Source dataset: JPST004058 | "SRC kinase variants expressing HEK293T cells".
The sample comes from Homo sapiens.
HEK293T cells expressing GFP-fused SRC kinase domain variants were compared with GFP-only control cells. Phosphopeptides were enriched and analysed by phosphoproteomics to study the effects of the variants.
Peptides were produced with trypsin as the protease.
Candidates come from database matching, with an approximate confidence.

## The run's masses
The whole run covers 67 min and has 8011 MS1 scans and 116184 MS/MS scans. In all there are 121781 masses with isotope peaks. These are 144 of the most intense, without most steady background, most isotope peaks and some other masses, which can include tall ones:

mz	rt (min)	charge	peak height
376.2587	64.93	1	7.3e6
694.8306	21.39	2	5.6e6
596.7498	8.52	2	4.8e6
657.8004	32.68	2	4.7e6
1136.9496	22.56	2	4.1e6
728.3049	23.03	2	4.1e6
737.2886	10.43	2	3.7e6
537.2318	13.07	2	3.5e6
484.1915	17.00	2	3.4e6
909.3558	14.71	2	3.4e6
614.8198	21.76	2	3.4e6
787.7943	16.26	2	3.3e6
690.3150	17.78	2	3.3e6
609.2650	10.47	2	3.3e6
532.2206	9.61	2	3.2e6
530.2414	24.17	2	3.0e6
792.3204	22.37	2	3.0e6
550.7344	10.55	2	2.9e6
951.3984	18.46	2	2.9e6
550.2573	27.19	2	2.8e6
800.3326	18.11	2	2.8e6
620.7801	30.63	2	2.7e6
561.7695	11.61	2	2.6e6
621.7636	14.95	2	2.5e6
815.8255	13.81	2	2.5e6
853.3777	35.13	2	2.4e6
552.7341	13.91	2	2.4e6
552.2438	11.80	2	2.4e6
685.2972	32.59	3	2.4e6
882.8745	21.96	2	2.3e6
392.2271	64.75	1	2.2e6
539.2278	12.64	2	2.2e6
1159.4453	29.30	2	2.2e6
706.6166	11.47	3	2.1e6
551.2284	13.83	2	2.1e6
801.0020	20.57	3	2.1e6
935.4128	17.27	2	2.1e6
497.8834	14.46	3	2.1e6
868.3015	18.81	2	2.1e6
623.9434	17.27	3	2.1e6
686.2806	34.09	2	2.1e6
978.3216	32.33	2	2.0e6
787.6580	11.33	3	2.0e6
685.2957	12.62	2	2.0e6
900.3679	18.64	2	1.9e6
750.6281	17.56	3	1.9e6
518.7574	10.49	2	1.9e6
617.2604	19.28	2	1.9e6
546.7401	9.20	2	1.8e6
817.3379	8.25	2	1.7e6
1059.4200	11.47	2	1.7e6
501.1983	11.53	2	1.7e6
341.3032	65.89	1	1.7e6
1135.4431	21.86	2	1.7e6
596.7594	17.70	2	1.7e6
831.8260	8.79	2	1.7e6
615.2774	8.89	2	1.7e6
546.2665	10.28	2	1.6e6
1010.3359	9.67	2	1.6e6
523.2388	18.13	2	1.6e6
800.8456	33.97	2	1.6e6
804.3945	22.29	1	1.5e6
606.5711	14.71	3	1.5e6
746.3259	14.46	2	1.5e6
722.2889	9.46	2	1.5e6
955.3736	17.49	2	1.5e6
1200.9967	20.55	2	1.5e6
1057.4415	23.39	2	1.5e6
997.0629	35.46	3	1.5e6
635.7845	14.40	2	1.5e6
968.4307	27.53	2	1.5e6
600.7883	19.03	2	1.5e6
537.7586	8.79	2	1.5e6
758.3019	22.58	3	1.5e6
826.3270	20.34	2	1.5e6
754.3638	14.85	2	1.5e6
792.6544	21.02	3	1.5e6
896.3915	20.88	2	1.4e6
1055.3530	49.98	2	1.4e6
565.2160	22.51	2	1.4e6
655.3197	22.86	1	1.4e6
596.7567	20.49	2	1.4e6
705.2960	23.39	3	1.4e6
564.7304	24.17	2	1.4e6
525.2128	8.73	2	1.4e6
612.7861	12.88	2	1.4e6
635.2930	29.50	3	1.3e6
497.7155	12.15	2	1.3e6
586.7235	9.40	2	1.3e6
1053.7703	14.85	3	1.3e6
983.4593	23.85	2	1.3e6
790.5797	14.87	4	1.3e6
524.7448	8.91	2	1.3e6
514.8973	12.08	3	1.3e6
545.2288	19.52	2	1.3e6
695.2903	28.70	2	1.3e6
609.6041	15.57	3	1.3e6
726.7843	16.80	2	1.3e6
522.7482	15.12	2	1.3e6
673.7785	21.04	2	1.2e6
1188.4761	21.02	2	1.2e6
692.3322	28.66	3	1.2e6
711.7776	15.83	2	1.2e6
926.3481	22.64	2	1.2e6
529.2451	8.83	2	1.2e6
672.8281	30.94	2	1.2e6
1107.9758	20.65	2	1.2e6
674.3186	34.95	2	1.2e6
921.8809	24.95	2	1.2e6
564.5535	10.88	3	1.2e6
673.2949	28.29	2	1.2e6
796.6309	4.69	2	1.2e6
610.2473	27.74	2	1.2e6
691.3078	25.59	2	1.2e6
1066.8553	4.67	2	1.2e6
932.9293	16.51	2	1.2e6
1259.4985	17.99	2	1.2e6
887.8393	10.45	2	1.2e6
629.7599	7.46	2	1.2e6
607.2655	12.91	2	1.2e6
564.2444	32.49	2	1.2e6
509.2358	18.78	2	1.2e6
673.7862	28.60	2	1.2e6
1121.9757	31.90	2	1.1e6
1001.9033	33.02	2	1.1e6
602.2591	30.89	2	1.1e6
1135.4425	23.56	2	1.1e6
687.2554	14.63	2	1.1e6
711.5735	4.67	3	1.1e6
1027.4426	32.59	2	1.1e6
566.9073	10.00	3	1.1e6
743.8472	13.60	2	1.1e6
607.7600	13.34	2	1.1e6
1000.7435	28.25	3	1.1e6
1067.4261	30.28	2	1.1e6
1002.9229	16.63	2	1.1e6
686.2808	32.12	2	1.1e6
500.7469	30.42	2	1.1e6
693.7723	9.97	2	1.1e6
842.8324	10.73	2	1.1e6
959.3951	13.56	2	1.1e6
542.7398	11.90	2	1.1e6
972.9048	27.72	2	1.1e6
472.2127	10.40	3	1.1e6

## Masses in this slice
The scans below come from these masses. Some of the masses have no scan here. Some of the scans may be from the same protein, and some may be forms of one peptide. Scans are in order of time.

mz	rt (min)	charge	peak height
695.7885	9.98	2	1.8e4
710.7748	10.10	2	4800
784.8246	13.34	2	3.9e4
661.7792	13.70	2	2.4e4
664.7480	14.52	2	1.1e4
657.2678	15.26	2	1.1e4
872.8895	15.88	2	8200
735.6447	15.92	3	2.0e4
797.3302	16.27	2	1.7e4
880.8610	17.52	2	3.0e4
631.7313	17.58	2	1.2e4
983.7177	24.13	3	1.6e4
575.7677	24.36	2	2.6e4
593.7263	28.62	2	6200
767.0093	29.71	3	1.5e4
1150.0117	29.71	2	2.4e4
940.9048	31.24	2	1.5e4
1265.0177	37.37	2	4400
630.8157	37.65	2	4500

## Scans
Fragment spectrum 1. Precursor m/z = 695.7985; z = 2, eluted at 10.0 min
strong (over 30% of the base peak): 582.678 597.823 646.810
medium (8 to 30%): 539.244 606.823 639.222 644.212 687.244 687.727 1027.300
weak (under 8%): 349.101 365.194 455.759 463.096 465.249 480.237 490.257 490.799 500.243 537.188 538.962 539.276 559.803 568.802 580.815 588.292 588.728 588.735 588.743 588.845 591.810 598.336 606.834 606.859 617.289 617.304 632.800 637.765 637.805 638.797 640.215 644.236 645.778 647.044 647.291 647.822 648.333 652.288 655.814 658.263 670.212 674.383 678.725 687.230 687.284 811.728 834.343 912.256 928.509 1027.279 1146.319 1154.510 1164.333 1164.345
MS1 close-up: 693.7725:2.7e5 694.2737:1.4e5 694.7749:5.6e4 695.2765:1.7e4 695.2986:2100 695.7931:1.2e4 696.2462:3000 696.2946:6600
Peptide: SKS[Phospho]PAS[Phospho]VDRQR
Confidence: 45%
Also possible: S[Phospho]KS[Phospho]PASVDRQR [40%]
Peak labels for the first candidate:
* 539.244 = y9-H3PO4++
* 646.810 = precursor-H3PO4++
* 652.288 = y10++
* 687.284 = precursor-NH3++
* 834.343 = b8-H3PO4

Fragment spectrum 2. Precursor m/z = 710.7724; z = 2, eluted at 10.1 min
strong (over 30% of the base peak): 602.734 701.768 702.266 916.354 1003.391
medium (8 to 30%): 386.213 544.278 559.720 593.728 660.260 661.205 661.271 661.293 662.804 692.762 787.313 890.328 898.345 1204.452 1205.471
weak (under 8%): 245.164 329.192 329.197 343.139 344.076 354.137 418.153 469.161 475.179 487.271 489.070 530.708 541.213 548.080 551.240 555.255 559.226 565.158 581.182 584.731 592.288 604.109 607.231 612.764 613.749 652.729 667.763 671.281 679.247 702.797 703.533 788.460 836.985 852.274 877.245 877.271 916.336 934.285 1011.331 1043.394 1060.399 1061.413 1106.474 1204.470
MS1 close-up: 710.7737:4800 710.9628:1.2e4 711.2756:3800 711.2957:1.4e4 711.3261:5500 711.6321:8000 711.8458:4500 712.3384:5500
Peptide: SESGGSEY[Phospho]GTGPGR
Confidence: 99%
Peak labels:
* 329.192 = y3
* 386.213 = y4
* 418.153 = b5
* 487.271 = y5
* 530.708 = y10++
* 544.278 = y6
* 559.226 = y11++
* 593.728 = y12-H2O++
* 602.734 = y12++
* 701.768 = precursor-H2O++
* 702.266 = precursor-NH3++
* 787.313 = y7
* 877.271 = b8
* 898.345 = y8-H2O
* 916.354 = y8
* 934.285 = b9
* 1003.391 = y9
* 1043.394 = y10-NH3
* 1060.399 = y10
* 1204.470 = y12

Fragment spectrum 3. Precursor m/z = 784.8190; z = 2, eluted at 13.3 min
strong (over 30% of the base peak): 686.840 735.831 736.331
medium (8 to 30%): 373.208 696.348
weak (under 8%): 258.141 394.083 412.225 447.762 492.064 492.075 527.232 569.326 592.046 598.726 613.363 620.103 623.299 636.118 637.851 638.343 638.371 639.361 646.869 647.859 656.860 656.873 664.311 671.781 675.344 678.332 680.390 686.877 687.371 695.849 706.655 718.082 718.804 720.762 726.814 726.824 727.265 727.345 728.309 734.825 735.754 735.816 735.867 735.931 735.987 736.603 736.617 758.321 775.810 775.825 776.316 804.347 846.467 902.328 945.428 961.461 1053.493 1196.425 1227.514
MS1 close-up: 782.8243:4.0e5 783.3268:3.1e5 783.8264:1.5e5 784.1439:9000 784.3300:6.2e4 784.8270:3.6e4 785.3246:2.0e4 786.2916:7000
Peptide: SRS[Phospho]VS[Phospho]RS[Phospho]PVPEK
Confidence: 30%
Also possible: S[Phospho]RSVS[Phospho]RS[Phospho]PVPEK [25%]
Peak labels for the first candidate:
* 258.141 = y2-H2O
* 373.208 = y3
* 412.225 = b4-H3PO4
* 569.326 = y5
* 598.726 = b9++
* 638.343 = y6-H3PO4
* 735.831 = precursor-H3PO4++
* 736.331 = y6
* 775.810 = precursor-H2O++
* 776.316 = precursor-NH3++
* 902.328 = b7-H3PO4
* 961.461 = y8-H3PO4
* 1196.425 = b9
* 1227.514 = y10-H3PO4

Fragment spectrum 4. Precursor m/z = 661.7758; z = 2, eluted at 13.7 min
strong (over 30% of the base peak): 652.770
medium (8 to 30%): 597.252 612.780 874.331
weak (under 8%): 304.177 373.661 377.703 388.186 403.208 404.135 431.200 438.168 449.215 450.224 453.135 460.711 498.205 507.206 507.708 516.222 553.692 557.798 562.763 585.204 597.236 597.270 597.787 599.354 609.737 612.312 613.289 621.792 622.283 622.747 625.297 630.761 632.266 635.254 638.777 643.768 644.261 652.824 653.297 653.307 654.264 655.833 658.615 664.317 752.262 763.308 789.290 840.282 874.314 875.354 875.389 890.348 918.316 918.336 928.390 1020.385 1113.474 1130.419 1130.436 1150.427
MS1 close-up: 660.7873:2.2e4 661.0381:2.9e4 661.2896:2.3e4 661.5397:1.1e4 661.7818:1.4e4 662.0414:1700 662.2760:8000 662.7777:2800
Peptide: EYRPY[Phospho]ETER
Confidence: 98%
Peak labels:
* 388.186 = y3-NH3
* 431.200 = b3-H2O
* 449.215 = b3
* 507.206 = y7-NH3++
* 597.252 = y8++
* 612.780 = precursor-H3PO4++
* 652.770 = precursor-H2O++
* 789.290 = b5
* 874.331 = y6
* 890.348 = a6
* 918.336 = b6
* 1130.419 = b8-H2O

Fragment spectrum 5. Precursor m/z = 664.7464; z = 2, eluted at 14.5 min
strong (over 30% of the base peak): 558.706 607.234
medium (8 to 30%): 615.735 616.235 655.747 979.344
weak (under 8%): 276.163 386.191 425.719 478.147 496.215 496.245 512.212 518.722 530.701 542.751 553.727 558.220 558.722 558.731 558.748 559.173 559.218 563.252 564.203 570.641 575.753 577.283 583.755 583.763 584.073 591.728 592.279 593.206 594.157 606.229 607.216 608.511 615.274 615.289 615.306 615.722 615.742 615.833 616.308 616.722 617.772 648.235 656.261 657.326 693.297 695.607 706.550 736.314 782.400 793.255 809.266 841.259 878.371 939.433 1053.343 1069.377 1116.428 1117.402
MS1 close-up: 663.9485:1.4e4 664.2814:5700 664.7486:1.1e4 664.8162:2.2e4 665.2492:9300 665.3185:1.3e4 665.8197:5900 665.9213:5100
Peptide: DPHY[Phospho]AEMEEK
Confidence: 99%
Peak labels:
* 478.147 = int. PHY[Phospho]
* 558.706 = y8++
* 607.234 = y9++
* 655.747 = precursor-H2O++
* 736.314 = y6
* 793.255 = b6
* 809.266 = int. PHY[Phospho]AEM
* 979.344 = y7
* 1053.343 = b8

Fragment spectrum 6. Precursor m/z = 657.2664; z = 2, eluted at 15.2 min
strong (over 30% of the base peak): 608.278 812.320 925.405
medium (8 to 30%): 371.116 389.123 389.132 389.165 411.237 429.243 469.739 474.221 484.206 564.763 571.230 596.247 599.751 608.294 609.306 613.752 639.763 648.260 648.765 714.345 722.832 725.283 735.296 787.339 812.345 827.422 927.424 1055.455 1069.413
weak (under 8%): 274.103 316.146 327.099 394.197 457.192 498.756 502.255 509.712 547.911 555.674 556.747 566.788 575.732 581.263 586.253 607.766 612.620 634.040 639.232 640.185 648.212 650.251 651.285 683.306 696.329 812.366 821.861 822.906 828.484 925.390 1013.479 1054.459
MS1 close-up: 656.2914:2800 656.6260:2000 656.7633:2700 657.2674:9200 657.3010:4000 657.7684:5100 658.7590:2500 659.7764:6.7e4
Peptide: none found

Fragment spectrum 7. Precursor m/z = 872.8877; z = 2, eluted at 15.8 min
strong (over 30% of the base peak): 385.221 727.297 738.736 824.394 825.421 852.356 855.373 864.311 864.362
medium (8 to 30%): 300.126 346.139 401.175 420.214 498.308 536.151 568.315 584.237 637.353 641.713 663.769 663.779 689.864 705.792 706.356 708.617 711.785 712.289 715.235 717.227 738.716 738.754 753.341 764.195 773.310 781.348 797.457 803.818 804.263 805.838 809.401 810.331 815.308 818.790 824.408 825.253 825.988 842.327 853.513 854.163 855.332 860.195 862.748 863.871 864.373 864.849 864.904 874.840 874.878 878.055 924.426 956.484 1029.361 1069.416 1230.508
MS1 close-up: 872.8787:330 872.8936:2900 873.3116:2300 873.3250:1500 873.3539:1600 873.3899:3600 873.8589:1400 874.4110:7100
Peptide: IRDLSNQEEQY[Phospho]NR
Confidence: 80%
Also possible: IRDLS[Phospho]NQEEQYNR [10%]
Peak labels for the first candidate:
* 385.221 = b3
* 498.308 = b4
* 568.315 = b5-NH3
* 863.871 = precursor-H2O++
* 864.373 = precursor-NH3++
* 956.484 = b8
* 1029.361 = y7-NH3

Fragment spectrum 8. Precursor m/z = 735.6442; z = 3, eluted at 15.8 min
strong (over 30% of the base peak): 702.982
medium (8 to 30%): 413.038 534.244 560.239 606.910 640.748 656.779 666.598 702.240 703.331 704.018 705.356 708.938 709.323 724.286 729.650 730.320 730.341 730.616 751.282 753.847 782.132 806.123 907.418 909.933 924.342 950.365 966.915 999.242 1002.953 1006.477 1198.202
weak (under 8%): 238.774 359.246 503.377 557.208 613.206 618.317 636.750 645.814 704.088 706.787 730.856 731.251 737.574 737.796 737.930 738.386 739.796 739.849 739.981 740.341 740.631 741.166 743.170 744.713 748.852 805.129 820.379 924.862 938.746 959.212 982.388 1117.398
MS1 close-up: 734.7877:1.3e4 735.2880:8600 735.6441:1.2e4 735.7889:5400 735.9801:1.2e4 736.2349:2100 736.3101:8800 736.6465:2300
Peptide: NSSRDS[Phospho]GRGDSVSDSGSDALR
Confidence: 65%
Also possible: NSSRDSGRGDS[Phospho]VSDSGSDALR [20%]; NSS[Phospho]RDSGRGDSVSDSGSDALR [5%]
Peak labels for the first candidate:
* 359.246 = y3
* 560.239 = b5
* 618.317 = y6
* 640.748 = b12-H2O++
* 702.982 = precursor-H3PO4+++
* 705.356 = y7
* 729.650 = precursor-H2O+++
* 739.849 = y15++
* 820.379 = y8
* 907.418 = y9
* 909.933 = y18-H3PO4++
* 950.365 = b19-H2O++
* 966.915 = b20-H3PO4++
* 1006.477 = y10

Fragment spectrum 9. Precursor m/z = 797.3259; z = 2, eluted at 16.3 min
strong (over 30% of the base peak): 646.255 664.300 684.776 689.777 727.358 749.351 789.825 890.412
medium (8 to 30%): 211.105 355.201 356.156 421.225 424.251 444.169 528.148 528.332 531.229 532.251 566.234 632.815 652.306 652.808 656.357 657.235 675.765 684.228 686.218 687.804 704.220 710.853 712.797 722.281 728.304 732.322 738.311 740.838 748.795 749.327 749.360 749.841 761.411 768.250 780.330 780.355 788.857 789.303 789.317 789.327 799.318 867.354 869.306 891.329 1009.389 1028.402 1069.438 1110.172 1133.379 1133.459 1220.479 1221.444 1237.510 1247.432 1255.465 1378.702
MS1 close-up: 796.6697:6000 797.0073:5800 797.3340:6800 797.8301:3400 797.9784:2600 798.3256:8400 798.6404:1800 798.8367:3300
Peptide: SQSASY[Phospho]YPVC[Carbamidomethyl]HSK
Confidence: 99%
Peak labels:
* 356.156 = b4-H2O
* 444.169 = b5-NH3
* 531.229 = y4
* 646.255 = y10++
* 686.218 = b6-H2O
* 689.777 = y11++
* 704.220 = b6
* 727.358 = y6
* 890.412 = y7
* 1133.459 = y8
* 1220.479 = y9

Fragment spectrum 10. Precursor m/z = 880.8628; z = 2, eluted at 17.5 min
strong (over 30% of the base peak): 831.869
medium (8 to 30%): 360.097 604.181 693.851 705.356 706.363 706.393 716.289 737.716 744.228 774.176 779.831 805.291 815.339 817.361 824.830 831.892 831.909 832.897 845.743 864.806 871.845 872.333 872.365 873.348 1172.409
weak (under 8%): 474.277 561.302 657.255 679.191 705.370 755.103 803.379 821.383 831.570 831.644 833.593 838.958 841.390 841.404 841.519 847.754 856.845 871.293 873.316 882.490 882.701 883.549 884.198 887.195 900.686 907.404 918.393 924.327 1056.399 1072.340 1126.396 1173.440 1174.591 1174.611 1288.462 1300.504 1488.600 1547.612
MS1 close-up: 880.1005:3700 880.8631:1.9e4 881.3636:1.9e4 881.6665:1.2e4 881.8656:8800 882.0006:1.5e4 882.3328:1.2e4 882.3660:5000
Peptide: DSGRGDS[Phospho]VSDSGSDALR
Confidence: 75%
Also possible: DS[Phospho]GRGDSVSDSGSDALR [10%]; DSGRGDSVS[Phospho]DSGSDALR [5%]
Peak labels for the first candidate:
* 561.302 = y5
* 657.255 = b7-H3PO4
* 705.356 = y7
* 779.831 = y15++
* 831.869 = precursor-H3PO4++
* 871.845 = precursor-H2O++
* 872.333 = precursor-NH3++
* 907.404 = y9
* 924.327 = b9-NH3
* 1488.600 = b16-H3PO4

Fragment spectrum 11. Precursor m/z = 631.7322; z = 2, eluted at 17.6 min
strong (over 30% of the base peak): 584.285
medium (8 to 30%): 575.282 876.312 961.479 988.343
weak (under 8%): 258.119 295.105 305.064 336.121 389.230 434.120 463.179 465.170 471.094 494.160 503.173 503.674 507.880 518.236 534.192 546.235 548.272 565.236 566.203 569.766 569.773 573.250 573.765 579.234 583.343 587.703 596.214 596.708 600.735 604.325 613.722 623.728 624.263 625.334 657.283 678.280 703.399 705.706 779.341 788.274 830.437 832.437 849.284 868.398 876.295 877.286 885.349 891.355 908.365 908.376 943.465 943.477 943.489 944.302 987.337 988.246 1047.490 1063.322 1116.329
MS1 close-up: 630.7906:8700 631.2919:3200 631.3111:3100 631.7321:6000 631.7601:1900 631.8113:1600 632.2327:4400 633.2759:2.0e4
Peptide: AWEDY[Phospho]Y[Phospho]KK
Confidence: 90%
Peak labels:
* 258.119 = b2
* 494.160 = y6-H2O++
* 503.173 = y6++
* 518.236 = y3
* 587.703 = y7-NH3++
* 596.214 = y7++
* 876.295 = y5
* 987.337 = y6-H2O
* 988.246 = b6
* 1116.329 = b7

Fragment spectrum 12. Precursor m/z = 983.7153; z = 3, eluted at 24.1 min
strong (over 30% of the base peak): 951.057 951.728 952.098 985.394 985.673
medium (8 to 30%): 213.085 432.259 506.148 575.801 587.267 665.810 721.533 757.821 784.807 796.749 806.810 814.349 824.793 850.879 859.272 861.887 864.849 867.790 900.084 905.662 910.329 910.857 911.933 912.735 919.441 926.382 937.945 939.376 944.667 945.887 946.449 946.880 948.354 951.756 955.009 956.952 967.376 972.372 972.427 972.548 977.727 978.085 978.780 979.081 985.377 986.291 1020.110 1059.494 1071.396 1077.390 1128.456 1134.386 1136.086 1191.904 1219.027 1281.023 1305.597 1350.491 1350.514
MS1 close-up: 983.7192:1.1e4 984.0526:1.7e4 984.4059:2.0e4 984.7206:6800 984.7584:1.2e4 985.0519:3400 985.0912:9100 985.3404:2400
Peptide: no peptide assigned

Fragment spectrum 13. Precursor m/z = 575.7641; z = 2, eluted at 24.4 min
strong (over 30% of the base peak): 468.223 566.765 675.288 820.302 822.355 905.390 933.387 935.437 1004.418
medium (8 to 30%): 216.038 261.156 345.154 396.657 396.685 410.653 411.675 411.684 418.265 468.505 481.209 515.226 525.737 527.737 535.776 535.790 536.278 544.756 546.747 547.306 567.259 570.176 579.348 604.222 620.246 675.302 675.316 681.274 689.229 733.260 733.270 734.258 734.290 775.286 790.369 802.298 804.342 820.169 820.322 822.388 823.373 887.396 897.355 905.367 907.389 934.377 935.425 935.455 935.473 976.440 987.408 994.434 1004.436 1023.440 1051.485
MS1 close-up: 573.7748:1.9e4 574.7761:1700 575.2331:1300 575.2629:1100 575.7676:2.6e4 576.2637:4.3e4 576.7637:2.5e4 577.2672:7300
Peptide: RGFY[Phospho]ESLAK
Confidence: 65%
Peak labels:
* 410.653 = b6++
* 418.265 = y4
* 547.306 = y5
* 566.765 = precursor-H2O++
* 567.259 = precursor-NH3++
* 604.222 = b4
* 733.270 = b5
* 802.298 = b6-H2O
* 820.302 = b6
* 905.390 = a7
* 933.387 = b7
* 987.408 = b8-NH3
* 994.434 = y8
* 1004.418 = b8

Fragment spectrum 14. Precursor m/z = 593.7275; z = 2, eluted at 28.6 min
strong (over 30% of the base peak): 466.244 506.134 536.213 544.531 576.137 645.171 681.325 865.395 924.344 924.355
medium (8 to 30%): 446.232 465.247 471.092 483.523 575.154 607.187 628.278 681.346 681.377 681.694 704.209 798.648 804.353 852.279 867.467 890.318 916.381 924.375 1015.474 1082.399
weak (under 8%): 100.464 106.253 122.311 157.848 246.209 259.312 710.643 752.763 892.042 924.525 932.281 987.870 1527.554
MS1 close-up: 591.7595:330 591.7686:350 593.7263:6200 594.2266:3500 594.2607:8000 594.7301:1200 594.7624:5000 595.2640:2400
Peptide: DFY[Phospho]SEFGNK
Confidence: 99%
Peak labels:
* 465.247 = y4
* 506.134 = b3
* 536.213 = y8++
* 575.154 = b4-H2O
* 681.325 = y6
* 924.355 = y7

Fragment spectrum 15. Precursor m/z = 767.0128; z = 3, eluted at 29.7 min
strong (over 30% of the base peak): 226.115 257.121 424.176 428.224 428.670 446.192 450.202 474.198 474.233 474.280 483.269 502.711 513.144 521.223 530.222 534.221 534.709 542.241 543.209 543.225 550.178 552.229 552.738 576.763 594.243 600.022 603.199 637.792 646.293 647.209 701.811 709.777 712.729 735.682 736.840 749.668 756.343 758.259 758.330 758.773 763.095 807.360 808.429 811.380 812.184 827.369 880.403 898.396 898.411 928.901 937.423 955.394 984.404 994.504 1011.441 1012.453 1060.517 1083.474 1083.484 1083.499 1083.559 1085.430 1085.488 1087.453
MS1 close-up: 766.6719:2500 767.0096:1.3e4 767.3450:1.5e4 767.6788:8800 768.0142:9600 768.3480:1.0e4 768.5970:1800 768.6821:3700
Peptide: QQVAFY[Phospho]GQTLGQAQAHSQEQ
Confidence: 90%
Peak labels:
* 257.121 = b2
* 542.241 = y10++
* 827.369 = y7
* 880.403 = y8-H2O
* 898.396 = y8
* 984.404 = b8-H2O
* 1012.453 = b18++
* 1083.484 = y10
* 1085.430 = b9-H2O

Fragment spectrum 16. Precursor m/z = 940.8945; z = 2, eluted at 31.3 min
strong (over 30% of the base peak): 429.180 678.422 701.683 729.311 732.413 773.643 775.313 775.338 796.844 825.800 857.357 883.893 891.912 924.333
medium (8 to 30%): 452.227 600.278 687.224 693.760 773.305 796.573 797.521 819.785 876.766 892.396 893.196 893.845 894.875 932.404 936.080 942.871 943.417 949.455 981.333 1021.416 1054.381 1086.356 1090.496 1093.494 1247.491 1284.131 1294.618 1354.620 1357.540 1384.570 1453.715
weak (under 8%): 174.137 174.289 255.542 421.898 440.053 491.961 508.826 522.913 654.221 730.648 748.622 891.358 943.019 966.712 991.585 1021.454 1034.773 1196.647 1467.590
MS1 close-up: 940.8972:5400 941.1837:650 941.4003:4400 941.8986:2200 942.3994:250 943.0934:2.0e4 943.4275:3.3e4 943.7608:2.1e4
Peptide: YLEHGEYEGNLY[Phospho]GTR
Confidence: 70%
Also possible: YLEHGEY[Phospho]EGNLYGTR [10%]; YLEHGEYEGNLYGT[Phospho]R [5%]
Peak labels for the first candidate:
* 600.278 = b5
* 729.311 = b6
* 891.912 = precursor-H3PO4++
* 892.396 = b7
* 1021.416 = b8

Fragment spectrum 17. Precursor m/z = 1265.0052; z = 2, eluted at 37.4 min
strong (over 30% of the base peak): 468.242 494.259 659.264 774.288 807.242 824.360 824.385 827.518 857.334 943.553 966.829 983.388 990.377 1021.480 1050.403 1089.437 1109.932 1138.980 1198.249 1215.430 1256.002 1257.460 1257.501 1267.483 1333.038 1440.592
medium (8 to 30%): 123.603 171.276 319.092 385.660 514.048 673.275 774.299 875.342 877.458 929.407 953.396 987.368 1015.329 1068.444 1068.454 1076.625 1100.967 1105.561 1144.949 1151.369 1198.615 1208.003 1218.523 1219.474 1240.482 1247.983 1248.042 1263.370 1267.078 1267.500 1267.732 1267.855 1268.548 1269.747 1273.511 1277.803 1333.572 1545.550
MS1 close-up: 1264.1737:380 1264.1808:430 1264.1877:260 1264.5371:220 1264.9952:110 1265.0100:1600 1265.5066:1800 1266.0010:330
Peptide: NQDATEDTDVQNMNEY[Phospho]LSSFK
Confidence: 90%
Peak labels:
* 468.242 = y4
* 659.264 = b6
* 774.288 = b7
* 824.360 = y6
* 857.334 = b8-H2O
* 875.342 = b8
* 953.396 = y7
* 990.377 = b9
* 1050.403 = y8-NH3
* 1089.437 = b10
* 1208.003 = y20++
* 1256.002 = precursor-H2O++
* 1440.592 = y11

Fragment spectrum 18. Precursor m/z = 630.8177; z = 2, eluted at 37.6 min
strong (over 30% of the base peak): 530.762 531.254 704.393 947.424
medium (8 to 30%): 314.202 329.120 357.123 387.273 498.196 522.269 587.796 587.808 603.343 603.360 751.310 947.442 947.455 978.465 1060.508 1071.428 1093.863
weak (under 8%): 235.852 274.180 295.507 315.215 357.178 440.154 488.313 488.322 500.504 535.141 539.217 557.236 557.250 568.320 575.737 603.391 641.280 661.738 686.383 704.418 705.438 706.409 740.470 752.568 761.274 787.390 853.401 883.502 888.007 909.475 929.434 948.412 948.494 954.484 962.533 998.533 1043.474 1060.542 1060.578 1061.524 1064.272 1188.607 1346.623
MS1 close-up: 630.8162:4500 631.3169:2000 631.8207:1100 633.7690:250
Peptide: SLIY[Phospho]TDTLVR
Confidence: 99%
Peak labels:
* 314.202 = b3
* 357.123 = int. IY[Phospho]
* 387.273 = y3
* 488.322 = y4
* 530.762 = y8++
* 539.217 = b4-H2O
* 557.236 = b4
* 603.343 = y5
* 686.383 = y6-H2O
* 704.393 = y6
* 947.424 = y7
* 1043.474 = y8-NH3
* 1060.508 = y8

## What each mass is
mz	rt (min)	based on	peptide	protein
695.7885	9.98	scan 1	SKS[Phospho]PAS[Phospho]VDRQR (site uncertain)	SRSF5
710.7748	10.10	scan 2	SESGGSEY[Phospho]GTGPGR	CHD3
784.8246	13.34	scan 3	SRS[Phospho]VS[Phospho]RS[Phospho]PVPEK (only a guess)	SRSF5, if the peptide is right
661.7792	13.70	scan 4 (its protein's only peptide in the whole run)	EYRPY[Phospho]ETER	HABP4 (rests on one peptide)
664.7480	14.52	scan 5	DPHY[Phospho]AEMEEK	CHD3
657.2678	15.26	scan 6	unassigned	-
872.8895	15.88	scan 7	IRDLSNQEEQY[Phospho]NR (site uncertain)	ZFC3H1
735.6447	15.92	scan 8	NSSRDS[Phospho]GRGDSVSDSGSDALR (site uncertain)	PDCD4
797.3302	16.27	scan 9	SQSASY[Phospho]YPVC[Carbamidomethyl]HSK	TANC2
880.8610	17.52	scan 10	DSGRGDS[Phospho]VSDSGSDALR (site uncertain)	PDCD4
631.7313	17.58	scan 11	AWEDY[Phospho]Y[Phospho]KK	FUBP3
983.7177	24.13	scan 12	unassigned	-
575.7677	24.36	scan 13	RGFY[Phospho]ESLAK (uncertain)	PLEKHA1, if the peptide is right
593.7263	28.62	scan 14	DFY[Phospho]SEFGNK	NISCH
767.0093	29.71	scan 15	QQVAFY[Phospho]GQTLGQAQAHSQEQ	FUBP3
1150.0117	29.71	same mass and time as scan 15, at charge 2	QQVAFY[Phospho]GQTLGQAQAHSQEQ	FUBP3
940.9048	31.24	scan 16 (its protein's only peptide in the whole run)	YLEHGEYEGNLY[Phospho]GTR (site uncertain)	MPP2 (rests on one peptide)
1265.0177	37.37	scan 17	NQDATEDTDVQNMNEY[Phospho]LSSFK	CHD3
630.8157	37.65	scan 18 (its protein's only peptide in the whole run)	SLIY[Phospho]TDTLVR	NHSL1 (rests on one peptide)

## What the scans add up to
- Scans 2, 5 and 17: 3 peptides of Chromodomain-helicase-DNA-binding protein 3 (CHD3, Q12873). These scans cover residues 88-101, 611-620 and 1267-1287 of its 2000 residues.
- Scans 8 and 10: 2 peptides of Programmed cell death protein 4 (PDCD4, Q53EL6). These scans cover residues 66-86 of its 469 residues.
- Scans 11 and 15: 2 peptides of Far upstream element-binding protein 3 (FUBP3, Q96I24). These scans cover residues 519-526 and 553-572 of its 572 residues.